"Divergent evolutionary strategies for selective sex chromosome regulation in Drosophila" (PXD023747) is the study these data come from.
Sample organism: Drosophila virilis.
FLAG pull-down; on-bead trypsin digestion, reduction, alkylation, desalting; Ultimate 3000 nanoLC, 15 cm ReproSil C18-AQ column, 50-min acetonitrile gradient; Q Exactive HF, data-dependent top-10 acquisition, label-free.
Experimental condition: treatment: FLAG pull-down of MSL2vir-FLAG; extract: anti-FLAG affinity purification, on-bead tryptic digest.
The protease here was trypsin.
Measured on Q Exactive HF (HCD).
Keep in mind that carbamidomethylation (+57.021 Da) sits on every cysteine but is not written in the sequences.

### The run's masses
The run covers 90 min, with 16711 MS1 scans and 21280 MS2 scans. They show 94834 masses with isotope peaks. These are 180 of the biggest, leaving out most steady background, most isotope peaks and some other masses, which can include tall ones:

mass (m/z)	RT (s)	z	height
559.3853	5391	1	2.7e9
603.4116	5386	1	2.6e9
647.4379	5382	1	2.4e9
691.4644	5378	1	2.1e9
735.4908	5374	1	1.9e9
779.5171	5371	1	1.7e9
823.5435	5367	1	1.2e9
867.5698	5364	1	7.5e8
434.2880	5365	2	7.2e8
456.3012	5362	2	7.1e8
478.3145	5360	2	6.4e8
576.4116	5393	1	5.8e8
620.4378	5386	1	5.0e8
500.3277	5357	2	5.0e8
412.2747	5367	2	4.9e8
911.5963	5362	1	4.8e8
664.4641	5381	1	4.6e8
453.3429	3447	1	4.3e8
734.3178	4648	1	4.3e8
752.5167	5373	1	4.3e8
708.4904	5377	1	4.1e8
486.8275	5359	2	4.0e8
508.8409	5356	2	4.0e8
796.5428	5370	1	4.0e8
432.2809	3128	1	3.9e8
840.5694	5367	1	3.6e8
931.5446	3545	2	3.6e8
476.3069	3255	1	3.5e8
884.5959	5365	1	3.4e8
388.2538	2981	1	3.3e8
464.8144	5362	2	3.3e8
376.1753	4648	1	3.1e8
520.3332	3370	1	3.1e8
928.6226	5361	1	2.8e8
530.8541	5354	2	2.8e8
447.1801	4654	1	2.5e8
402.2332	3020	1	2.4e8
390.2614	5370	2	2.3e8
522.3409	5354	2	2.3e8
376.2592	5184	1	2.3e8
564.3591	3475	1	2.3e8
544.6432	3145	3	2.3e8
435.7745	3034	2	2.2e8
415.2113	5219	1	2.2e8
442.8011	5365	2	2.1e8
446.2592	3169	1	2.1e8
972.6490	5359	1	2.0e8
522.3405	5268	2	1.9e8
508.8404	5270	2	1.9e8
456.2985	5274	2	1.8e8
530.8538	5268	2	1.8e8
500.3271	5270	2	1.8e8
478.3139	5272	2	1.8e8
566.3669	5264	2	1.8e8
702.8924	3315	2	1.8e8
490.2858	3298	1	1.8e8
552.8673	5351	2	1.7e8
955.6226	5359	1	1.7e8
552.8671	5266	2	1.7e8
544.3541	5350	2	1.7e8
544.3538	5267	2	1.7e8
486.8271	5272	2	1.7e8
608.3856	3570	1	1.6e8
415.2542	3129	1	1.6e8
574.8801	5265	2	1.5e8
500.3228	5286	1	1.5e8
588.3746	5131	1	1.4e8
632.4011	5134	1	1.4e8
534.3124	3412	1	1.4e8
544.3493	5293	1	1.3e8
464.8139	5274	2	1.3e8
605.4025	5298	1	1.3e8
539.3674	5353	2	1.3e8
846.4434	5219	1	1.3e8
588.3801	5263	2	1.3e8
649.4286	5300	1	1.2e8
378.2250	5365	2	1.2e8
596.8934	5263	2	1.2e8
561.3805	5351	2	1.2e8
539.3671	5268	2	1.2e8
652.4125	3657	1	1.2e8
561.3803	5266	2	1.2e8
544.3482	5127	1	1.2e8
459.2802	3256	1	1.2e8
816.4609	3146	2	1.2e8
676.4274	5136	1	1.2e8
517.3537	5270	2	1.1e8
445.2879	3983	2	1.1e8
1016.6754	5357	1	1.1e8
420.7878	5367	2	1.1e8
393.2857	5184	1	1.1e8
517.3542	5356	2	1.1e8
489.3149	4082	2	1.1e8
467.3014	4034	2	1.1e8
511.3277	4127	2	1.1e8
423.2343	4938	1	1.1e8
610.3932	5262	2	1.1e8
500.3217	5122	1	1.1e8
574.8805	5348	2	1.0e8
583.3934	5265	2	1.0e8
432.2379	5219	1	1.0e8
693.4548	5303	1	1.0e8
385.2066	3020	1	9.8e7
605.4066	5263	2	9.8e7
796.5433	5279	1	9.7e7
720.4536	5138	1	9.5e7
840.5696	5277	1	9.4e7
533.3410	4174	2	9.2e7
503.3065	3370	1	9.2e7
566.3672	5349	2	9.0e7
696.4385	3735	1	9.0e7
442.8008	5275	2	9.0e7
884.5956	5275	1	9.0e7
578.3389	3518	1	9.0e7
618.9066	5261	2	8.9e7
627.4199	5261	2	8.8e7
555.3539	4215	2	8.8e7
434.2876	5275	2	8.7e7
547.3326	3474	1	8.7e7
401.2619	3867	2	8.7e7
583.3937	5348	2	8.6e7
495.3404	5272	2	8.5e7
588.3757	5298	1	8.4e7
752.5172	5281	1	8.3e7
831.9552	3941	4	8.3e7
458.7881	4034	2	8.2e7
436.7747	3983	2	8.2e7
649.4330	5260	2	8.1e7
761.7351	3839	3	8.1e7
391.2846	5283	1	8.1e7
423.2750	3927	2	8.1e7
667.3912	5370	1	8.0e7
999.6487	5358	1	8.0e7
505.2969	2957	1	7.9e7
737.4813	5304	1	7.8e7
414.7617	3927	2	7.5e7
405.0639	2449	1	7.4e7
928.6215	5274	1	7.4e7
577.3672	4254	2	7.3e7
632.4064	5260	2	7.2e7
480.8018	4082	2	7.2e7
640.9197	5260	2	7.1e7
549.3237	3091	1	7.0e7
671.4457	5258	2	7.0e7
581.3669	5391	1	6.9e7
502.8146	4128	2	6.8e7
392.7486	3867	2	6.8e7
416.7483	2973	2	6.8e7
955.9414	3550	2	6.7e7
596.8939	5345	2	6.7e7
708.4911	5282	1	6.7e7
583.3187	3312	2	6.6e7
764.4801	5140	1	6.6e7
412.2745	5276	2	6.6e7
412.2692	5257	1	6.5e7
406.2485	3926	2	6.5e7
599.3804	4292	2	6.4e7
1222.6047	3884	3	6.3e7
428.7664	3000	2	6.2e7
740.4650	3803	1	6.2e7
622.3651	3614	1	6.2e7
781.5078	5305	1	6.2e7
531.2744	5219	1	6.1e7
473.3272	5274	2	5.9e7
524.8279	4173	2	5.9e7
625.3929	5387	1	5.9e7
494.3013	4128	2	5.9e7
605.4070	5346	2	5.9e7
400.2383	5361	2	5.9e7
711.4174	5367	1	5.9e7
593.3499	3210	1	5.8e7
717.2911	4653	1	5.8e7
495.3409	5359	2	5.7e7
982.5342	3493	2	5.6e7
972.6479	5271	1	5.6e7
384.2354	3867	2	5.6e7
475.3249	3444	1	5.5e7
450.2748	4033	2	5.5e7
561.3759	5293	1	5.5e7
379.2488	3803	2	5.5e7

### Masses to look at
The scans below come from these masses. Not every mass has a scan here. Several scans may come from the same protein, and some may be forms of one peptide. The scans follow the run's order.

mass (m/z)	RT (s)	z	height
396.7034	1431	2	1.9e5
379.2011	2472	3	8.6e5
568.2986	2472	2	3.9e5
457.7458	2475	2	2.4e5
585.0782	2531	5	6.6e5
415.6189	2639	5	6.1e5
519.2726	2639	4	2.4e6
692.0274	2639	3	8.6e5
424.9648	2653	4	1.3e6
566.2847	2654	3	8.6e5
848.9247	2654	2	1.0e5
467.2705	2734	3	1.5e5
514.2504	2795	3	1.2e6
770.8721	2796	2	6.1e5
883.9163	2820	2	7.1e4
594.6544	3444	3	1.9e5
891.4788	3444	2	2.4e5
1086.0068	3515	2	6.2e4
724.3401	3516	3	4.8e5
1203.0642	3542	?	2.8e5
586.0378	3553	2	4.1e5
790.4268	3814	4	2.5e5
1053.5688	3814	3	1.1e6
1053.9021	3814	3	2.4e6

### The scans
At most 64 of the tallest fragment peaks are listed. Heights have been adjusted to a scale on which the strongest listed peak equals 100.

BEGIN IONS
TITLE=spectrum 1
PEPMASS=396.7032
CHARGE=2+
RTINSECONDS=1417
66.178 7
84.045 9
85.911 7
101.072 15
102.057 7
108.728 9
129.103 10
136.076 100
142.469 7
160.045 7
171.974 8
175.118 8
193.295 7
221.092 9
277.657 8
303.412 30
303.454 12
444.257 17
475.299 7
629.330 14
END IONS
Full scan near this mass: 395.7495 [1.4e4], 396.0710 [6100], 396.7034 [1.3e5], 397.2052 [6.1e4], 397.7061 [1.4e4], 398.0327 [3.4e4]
Best match: YGQTAPR
Assignment confidence: 0.95
Source protein: Uncharacterized protein, isoform A (Dvir\GJ15143, B4LQS8)
Interpreted peaks:
84.05	imm(Q-NH3)
101.07	imm(Q)
136.08	imm(Y)
175.12	y1
221.09	b2
277.66	y5-H2O^2+
444.26	y4
629.33	y6

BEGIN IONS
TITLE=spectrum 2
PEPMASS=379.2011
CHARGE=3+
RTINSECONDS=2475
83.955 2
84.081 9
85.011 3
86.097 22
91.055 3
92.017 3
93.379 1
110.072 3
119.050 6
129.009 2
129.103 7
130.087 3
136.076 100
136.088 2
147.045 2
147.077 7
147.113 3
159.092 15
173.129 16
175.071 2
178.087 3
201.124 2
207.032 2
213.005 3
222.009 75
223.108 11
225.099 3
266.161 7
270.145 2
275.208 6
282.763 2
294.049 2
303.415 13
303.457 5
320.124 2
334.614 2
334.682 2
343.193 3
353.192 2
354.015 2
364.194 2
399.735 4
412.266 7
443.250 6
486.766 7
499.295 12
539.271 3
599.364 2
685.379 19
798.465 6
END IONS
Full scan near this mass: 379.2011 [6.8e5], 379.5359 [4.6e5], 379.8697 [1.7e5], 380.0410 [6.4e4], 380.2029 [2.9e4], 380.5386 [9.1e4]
Best match: YSSLWSHKK
Assignment confidence: 0.99
Source protein: Uncharacterized protein, isoform A (Dvir\GJ15143, B4LQS8)
Interpreted peaks:
84.08	imm(K-NH3)
86.10	imm(L/I)
110.07	imm(H)
129.10	y1-H2O
130.09	y1-NH3
136.08	imm(Y)
147.08	SS-CO internal
147.11	y1
159.09	imm(W)
173.13	SL-CO internal
175.07	SS internal
201.12	SL internal
223.11	a2
225.10	SH internal
266.16	HK internal
275.21	y2
320.12	b3-H2O
334.68	y5-NH3^2+
343.19	y5^2+
353.19	SHK internal
399.74	y6^2+
412.27	y3
443.25	y7^2+
486.77	y8^2+
499.30	y4
539.27	WSHK internal
685.38	y5
798.47	y6

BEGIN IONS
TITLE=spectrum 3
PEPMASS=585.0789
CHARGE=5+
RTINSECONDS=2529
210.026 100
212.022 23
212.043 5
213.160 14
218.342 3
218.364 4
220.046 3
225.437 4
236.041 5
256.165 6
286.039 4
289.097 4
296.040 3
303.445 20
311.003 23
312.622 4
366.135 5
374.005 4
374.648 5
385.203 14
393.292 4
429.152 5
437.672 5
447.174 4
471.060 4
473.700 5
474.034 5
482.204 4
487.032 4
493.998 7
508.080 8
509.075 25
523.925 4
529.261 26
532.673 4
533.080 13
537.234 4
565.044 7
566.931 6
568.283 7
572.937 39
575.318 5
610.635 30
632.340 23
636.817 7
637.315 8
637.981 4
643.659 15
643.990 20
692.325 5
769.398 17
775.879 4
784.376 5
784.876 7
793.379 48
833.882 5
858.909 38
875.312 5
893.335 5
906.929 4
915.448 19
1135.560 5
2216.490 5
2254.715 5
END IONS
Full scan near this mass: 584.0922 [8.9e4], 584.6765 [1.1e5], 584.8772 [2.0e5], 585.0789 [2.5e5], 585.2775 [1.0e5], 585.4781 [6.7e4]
Best match: CQKCNGSGVVLMGQQHTHQHGGAGGSVK picked at isotope +2
Assignment confidence: 0.70
Close rivals: CQKCN[Deamidated]GSGVVLMGQQHTHQHGGAGGSVK picked at isotope +1 (0.20)
The 1 Da shift has two readings: isotope or deamidation.
Source protein: Uncharacterized protein, isoform A (Dvir\GJ15143, B4LQS8)
Interpreted peaks (top candidate):
213.16	VL internal
256.17	GVV internal
289.10	b2
366.14	b6-NH3^2+
374.65	b6^2+
385.20	y9^2+
437.67	b8-H2O^2+
529.26	y16^3+
537.23	b10-NH3^2+
568.28	y12^2+
572.94	y17^3+
575.32	y7
610.64	y18^3+
632.34	y8
636.82	y13^2+
637.32	y13^2+ M+1
643.66	y19^3+
643.99	y19^3+ M+1
692.33	y14-NH3^2+
769.40	y9
784.38	y16-H2O^2+
784.88	y16-NH3^2+
793.38	y16^2+
858.91	y17^2+
875.31	b8-NH3
906.93	y18-NH3^2+
915.45	y18^2+
1135.56	y12

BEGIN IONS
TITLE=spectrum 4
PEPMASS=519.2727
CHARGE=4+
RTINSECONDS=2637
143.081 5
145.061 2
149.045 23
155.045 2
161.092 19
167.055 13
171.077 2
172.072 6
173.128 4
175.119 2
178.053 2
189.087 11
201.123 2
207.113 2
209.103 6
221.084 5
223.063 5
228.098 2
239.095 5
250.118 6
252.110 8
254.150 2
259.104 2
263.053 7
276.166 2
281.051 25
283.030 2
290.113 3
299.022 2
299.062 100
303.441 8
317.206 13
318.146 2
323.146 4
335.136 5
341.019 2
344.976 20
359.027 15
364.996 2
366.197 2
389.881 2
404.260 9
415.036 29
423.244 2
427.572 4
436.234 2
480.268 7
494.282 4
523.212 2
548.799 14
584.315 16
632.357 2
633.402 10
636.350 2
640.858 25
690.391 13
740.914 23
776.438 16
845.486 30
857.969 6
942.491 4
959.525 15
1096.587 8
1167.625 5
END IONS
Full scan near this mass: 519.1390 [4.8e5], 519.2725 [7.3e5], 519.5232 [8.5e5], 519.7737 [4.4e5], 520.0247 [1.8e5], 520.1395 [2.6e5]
Best match: TSGNYATVIAHNPDTKKTR
Assignment confidence: 0.99
Source protein: Large ribosomal subunit protein uL2 (Dvir\GJ12374, B4LDV0)
Interpreted peaks:
145.06	SG internal
161.09	a2
171.08	b2-H2O
172.07	GN internal
173.13	TV-CO internal
175.12	y1
189.09	b2
201.12	TV internal
209.10	AH internal
228.10	b3-H2O
252.11	HN internal
259.10	SGN internal
276.17	y2
317.21	y5^2+
323.15	AHN internal
335.14	GNY internal
366.20	y9^3+
389.88	y10^3+
404.26	y3
423.24	y7^2+
427.57	y11^3+
480.27	y8^2+
494.28	y13^3+
523.21	b5
548.80	y9^2+
584.32	y10^2+
633.40	y5
640.86	y11^2+
690.39	y12^2+
740.91	y13^2+
776.44	y14^2+
845.49	y7
857.97	y15^2+
942.49	y8-NH3
959.53	y8
1096.59	y9
1167.63	y10

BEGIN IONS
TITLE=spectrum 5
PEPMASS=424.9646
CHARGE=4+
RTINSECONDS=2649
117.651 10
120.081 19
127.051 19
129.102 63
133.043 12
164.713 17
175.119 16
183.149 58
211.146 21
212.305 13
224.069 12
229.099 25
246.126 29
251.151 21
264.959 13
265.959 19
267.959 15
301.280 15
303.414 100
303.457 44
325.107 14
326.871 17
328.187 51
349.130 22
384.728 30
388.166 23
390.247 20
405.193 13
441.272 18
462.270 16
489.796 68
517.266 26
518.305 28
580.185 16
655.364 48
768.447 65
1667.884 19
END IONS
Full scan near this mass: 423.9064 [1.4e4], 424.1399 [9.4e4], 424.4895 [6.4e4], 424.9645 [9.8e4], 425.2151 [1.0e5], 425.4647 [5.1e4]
Best match: CINCGNPILHQSKR
Assignment confidence: 0.99
Source protein: Uncharacterized protein, isoform A (Dvir\GJ15143, B4LQS8)
Interpreted peaks:
133.04	a1
175.12	y1
183.15	PI-CO internal
211.15	PI internal
246.13	a2
251.15	LH internal
326.87	y8^3+
328.19	y5^2+
384.73	y6^2+
388.17	b3
390.25	y3
441.27	y7^2+
489.80	y8^2+
518.31	y4
655.36	y5
768.45	y6

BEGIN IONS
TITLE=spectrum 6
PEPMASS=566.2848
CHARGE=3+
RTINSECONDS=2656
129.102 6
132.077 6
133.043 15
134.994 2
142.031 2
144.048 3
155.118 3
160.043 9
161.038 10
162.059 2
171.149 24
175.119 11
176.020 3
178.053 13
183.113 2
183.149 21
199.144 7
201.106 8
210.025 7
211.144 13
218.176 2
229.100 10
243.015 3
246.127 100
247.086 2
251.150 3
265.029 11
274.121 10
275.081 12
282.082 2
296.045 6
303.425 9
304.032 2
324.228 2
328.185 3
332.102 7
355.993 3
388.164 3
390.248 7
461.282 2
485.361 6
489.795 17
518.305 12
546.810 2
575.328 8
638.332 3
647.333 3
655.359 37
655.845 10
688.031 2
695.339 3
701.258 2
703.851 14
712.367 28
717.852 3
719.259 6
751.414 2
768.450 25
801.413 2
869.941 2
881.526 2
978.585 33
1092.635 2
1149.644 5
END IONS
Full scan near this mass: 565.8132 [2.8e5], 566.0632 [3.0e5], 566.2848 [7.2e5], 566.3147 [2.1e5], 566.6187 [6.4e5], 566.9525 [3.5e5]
Same neutral mass as scan 5, at another charge and at about the same time. Recurring here: that scan's b3, y1, y3, y4, y5, y5^2+, y6 and y8^2+.
Best match: CINCGNPILHQSKR
Assignment confidence: 0.99
Source protein: Uncharacterized protein, isoform A (Dvir\GJ15143, B4LQS8)
Interpreted peaks:
133.04	a1
175.12	y1
183.15	PI-CO internal
211.14	PI internal
246.13	a2
247.09	NC-CO internal
251.15	LH internal
274.12	b2
275.08	NC internal
324.23	PIL internal
328.19	y5^2+
332.10	NCG internal
388.16	b3
390.25	y3
489.80	y8^2+
518.31	y4
546.81	y9^2+
575.33	y10^2+
638.33	y5-NH3
655.36	y5
701.26	b6-H2O
703.85	y12-NH3^2+
712.37	y12^2+
719.26	b6
751.41	y6-NH3
768.45	y6
881.53	y7
978.59	y8
1092.64	y9
1149.64	y10

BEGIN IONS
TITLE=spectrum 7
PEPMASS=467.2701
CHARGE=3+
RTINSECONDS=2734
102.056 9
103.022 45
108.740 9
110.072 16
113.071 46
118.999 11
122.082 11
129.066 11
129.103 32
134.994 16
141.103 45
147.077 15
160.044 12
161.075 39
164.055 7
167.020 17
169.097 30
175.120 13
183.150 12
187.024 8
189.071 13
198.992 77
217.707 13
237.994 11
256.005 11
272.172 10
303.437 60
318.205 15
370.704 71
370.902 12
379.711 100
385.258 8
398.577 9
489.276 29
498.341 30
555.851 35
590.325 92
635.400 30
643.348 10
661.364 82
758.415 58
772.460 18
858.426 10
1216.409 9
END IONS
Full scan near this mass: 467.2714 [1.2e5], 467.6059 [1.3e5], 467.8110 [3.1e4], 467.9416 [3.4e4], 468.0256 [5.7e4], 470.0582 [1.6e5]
Best match: GMTPLKHHLIPR
Assignment confidence: 0.99
Source protein: Uncharacterized protein, isoform C (Dvir\GJ12621, A0A0Q9WI34)
Interpreted peaks:
110.07	imm(H)
161.08	a2
175.12	y1
189.07	b2
272.17	y2
318.21	y5^2+
370.90	y9^3+
385.26	y3
498.34	y4
555.85	y9^2+
635.40	y5
772.46	y6

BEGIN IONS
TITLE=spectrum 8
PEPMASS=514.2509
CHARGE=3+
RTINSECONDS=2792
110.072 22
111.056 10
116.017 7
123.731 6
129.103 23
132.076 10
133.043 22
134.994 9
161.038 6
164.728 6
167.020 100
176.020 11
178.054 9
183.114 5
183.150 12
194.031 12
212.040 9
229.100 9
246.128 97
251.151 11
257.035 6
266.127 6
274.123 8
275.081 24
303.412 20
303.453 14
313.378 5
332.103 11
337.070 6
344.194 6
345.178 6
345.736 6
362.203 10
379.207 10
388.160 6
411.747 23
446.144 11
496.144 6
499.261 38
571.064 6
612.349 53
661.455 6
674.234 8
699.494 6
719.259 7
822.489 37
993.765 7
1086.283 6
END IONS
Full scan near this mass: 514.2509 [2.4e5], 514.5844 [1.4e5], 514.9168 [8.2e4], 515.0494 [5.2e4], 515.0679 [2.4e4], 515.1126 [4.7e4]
Compared with scan 5, this peptide measures about 156.10 Da lighter. Shared peaks include that scan's b3. Shifted by that mass, divided by the ion's charge: scan 5's y4 to 362.20 (y3 here), y5 to 499.26 (y4 here), y6 to 612.35 (y5 here), y8^2+ to 411.75 (y7^2+ here).
Best match: CINCGNPILHQSK
Assignment confidence: 0.99
Source protein: Uncharacterized protein, isoform A (Dvir\GJ15143, B4LQS8)
Interpreted peaks:
110.07	imm(H)
129.10	y1-H2O
133.04	a1
246.13	a2
251.15	LH internal
266.13	HQ internal
274.12	b2
275.08	NC internal
332.10	NCG internal
344.19	y3-H2O
345.18	y3-NH3
362.20	y3
379.21	LHQ internal
388.16	b3
411.75	y7^2+
446.14	NCGN internal
499.26	y4
612.35	y5
719.26	b6
822.49	y7

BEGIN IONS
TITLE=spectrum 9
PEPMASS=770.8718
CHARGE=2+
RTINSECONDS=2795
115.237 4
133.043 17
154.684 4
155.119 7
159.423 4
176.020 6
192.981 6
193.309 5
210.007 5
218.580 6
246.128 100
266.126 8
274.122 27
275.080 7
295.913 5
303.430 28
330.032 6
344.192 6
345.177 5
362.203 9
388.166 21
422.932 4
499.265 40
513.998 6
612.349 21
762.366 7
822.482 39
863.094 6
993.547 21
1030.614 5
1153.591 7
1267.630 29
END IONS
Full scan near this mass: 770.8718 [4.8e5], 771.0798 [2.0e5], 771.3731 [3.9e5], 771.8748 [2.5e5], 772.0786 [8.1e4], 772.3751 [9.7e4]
The same neutral mass as scan 8, at another charge and at about the same time. The peaks in common include that scan's b2, b3, y3, y4, y5 and y7.
Best match: CINCGNPILHQSK
Assignment confidence: 0.99
Source protein: Uncharacterized protein, isoform A (Dvir\GJ15143, B4LQS8)
Interpreted peaks:
133.04	a1
246.13	a2
266.13	HQ internal
274.12	b2
275.08	NC internal
344.19	y3-H2O
345.18	y3-NH3
362.20	y3
388.17	b3
499.27	y4
612.35	y5
762.37	p-NH3^2+
822.48	y7
993.55	y9
1153.59	y10
1267.63	y11

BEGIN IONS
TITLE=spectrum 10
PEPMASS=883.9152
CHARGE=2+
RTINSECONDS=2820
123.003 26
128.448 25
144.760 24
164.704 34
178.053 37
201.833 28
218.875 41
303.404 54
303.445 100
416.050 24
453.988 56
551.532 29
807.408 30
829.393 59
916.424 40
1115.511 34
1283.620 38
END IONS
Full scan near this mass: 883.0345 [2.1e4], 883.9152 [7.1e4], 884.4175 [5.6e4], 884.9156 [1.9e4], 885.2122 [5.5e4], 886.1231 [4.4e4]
Best match: SGGPAGGPAGAASPGGGMGTPR
Assignment confidence: 0.60
Close rivals: other (0.40)
Source protein: Dynein light intermediate chain (Dvir\GJ19525, A0A0Q9WKF4), if the peptide is right
Interpreted peaks:
829.39	y9
916.42	y10
1115.51	y13
1283.62	y15

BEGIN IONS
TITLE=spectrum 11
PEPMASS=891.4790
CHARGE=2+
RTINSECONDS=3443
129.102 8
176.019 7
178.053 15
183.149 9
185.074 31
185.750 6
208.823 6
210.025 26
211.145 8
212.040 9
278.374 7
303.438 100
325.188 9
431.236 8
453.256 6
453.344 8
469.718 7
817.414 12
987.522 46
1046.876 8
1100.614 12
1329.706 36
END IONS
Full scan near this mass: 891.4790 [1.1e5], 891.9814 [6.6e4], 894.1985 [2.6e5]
Best match: PLNQGTALGIATVDAQGR
Assignment confidence: 0.90
Source protein: Uncharacterized protein, isoform A (Dvir\GJ15143, B4LQS8)
Interpreted peaks:
183.15	a2
211.15	b2
325.19	b3
431.24	y4
817.41	y8
987.52	y10
1100.61	y11
1329.71	y14

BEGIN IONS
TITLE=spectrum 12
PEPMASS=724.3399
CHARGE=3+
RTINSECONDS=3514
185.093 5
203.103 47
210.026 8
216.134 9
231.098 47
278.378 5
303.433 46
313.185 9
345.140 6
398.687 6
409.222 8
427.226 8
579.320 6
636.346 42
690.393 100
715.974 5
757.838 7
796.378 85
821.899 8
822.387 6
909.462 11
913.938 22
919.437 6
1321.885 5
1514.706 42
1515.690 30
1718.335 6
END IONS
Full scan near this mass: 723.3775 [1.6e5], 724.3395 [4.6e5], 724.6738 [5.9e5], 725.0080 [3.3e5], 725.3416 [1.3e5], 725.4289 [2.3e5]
Best match: TENPSKPFSCNICGGLFSR
Assignment confidence: 0.99
Source protein: Uncharacterized protein, isoform A (Dvir\GJ15143, B4LQS8)
Interpreted peaks:
185.09	PS internal
203.10	a2
216.13	SK internal
231.10	b2
313.19	PSK internal
345.14	b3
398.69	y7^2+
409.22	y3
579.32	y5
636.35	y6
757.84	y13^2+
796.38	y7
821.90	y14^2+
909.46	y8
913.94	y16^2+
1514.71	y13

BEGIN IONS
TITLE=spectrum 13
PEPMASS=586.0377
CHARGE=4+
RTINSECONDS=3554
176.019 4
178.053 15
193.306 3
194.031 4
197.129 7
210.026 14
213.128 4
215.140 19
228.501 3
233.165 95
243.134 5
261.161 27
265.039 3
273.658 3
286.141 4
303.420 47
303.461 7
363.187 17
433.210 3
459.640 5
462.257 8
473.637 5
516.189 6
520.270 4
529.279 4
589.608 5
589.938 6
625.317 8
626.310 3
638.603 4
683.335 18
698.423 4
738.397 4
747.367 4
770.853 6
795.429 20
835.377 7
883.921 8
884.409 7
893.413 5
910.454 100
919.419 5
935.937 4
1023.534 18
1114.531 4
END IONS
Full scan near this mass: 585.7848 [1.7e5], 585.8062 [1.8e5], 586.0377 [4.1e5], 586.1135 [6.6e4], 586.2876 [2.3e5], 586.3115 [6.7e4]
Best match: ELFIAPEGMHTGQFVYCGRK picked at isotope +1
Assignment confidence: 0.90
Source protein: Large ribosomal subunit protein uL2 (Dvir\GJ12374, B4LDV0)
Interpreted peaks:
215.14	a2
243.13	b2
520.27	y4
589.61	y15^3+
589.94	y15^3+ M+1
683.34	y5
770.85	y13^2+
835.38	y14^2+
883.92	y15^2+
919.42	y16^2+
1114.53	y9

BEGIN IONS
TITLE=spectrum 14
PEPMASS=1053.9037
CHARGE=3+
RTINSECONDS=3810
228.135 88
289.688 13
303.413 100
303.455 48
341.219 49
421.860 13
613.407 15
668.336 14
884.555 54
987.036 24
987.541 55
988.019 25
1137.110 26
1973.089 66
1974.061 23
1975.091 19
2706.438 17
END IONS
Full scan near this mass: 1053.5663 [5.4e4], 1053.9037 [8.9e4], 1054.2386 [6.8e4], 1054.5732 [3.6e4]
Best match: NIIFTNAINGQPATIQYQTADGTILKQPK picked at isotope +1
Assignment confidence: 0.35
Close rivals: NIIFTNAIN[Deamidated]GQPATIQYQTADGTILKQPK (0.20); other (0.45)
The 1 Da shift has two readings: isotope or deamidation.
Source protein: Uncharacterized protein, isoform A (Dvir\GJ15143, B4LQS8), if the peptide is right
Interpreted peaks (top candidate):
228.14	b2
341.22	b3
613.41	y5
884.56	y8
987.04	y18^2+
987.54	y18^2+ M+1
1973.09	y18

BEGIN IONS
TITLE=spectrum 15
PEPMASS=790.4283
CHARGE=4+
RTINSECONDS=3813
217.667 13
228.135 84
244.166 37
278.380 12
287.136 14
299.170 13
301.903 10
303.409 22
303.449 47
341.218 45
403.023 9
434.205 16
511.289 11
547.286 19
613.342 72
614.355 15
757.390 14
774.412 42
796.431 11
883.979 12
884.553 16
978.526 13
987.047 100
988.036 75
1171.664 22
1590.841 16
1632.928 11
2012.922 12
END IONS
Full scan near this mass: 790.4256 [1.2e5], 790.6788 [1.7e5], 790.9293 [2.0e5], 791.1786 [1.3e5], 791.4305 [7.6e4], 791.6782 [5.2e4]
Best match: NIIFTNAINGQPATIQYQTADGTILKQPK
Assignment confidence: 0.90
Source protein: Uncharacterized protein, isoform A (Dvir\GJ15143, B4LQS8)
Interpreted peaks:
228.14	b2
244.17	y2
287.14	TNA internal
299.17	NAI internal
341.22	b3
434.21	FTNA internal
511.29	PATIQ internal
757.39	b7-NH3
774.41	b7
884.55	y8
978.53	y18-NH3^2+
987.05	y18^2+
1171.66	y11
1590.84	y14

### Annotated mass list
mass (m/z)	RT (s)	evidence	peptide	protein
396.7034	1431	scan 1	YGQTAPR	Uncharacterized protein, isoform A (B4LQS8)
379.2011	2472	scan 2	YSSLWSHKK	Uncharacterized protein, isoform A (B4LQS8)
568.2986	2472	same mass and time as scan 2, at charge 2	YSSLWSHKK	Uncharacterized protein, isoform A (B4LQS8)
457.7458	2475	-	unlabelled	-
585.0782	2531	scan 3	CQKCNGSGVVLMGQQHTHQHGGAGGSVK picked at isotope +2 (uncertain)	Uncharacterized protein, isoform A (B4LQS8)
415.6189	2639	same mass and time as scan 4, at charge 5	TSGNYATVIAHNPDTKKTR	Large ribosomal subunit protein uL2 (B4LDV0)
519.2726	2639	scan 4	TSGNYATVIAHNPDTKKTR	Large ribosomal subunit protein uL2 (B4LDV0)
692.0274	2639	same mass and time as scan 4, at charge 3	TSGNYATVIAHNPDTKKTR	Large ribosomal subunit protein uL2 (B4LDV0)
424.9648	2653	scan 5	CINCGNPILHQSKR	Uncharacterized protein, isoform A (B4LQS8)
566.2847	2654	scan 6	CINCGNPILHQSKR	Uncharacterized protein, isoform A (B4LQS8)
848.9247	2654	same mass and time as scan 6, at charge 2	CINCGNPILHQSKR	Uncharacterized protein, isoform A (B4LQS8)
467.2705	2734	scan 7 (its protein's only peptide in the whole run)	GMTPLKHHLIPR	Uncharacterized protein, isoform C (A0A0Q9WI34) (rests on one peptide)
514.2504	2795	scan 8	CINCGNPILHQSK	Uncharacterized protein, isoform A (B4LQS8)
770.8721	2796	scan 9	CINCGNPILHQSK	Uncharacterized protein, isoform A (B4LQS8)
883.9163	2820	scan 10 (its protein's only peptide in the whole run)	SGGPAGGPAGAASPGGGMGTPR (uncertain)	Dynein light intermediate chain (A0A0Q9WKF4), if the peptide is right (rests on one peptide)
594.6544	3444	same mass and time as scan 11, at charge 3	PLNQGTALGIATVDAQGR	Uncharacterized protein, isoform A (B4LQS8)
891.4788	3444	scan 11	PLNQGTALGIATVDAQGR	Uncharacterized protein, isoform A (B4LQS8)
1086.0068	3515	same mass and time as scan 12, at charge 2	TENPSKPFSCNICGGLFSR	Uncharacterized protein, isoform A (B4LQS8)
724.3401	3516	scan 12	TENPSKPFSCNICGGLFSR	Uncharacterized protein, isoform A (B4LQS8)
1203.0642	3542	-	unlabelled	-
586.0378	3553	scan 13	ELFIAPEGMHTGQFVYCGRK picked at isotope +1	Large ribosomal subunit protein uL2 (B4LDV0)
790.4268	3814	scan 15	NIIFTNAINGQPATIQYQTADGTILKQPK	Uncharacterized protein, isoform A (B4LQS8)
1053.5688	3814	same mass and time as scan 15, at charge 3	NIIFTNAINGQPATIQYQTADGTILKQPK	Uncharacterized protein, isoform A (B4LQS8)
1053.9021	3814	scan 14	NIIFTNAINGQPATIQYQTADGTILKQPK picked at isotope +1 (only a guess)	Uncharacterized protein, isoform A (B4LQS8), if the peptide is right

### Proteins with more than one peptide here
- Scans 1, 2, 3, 5, 6, 8, 9, 11, 12 and 15: 8 peptides of Uncharacterized protein, isoform A (Dvir\GJ15143, B4LQS8). These scans cover residues 7-35, 90-107, 244-257, 341-368, 376-403 and 548-554 of its 584 residues. Scan 14 may belong here too.
- Scans 4 and 13: 2 peptides of Large ribosomal subunit protein uL2 (Dvir\GJ12374, B4LDV0). These scans cover residues 74-93 and 129-147 of its 256 residues.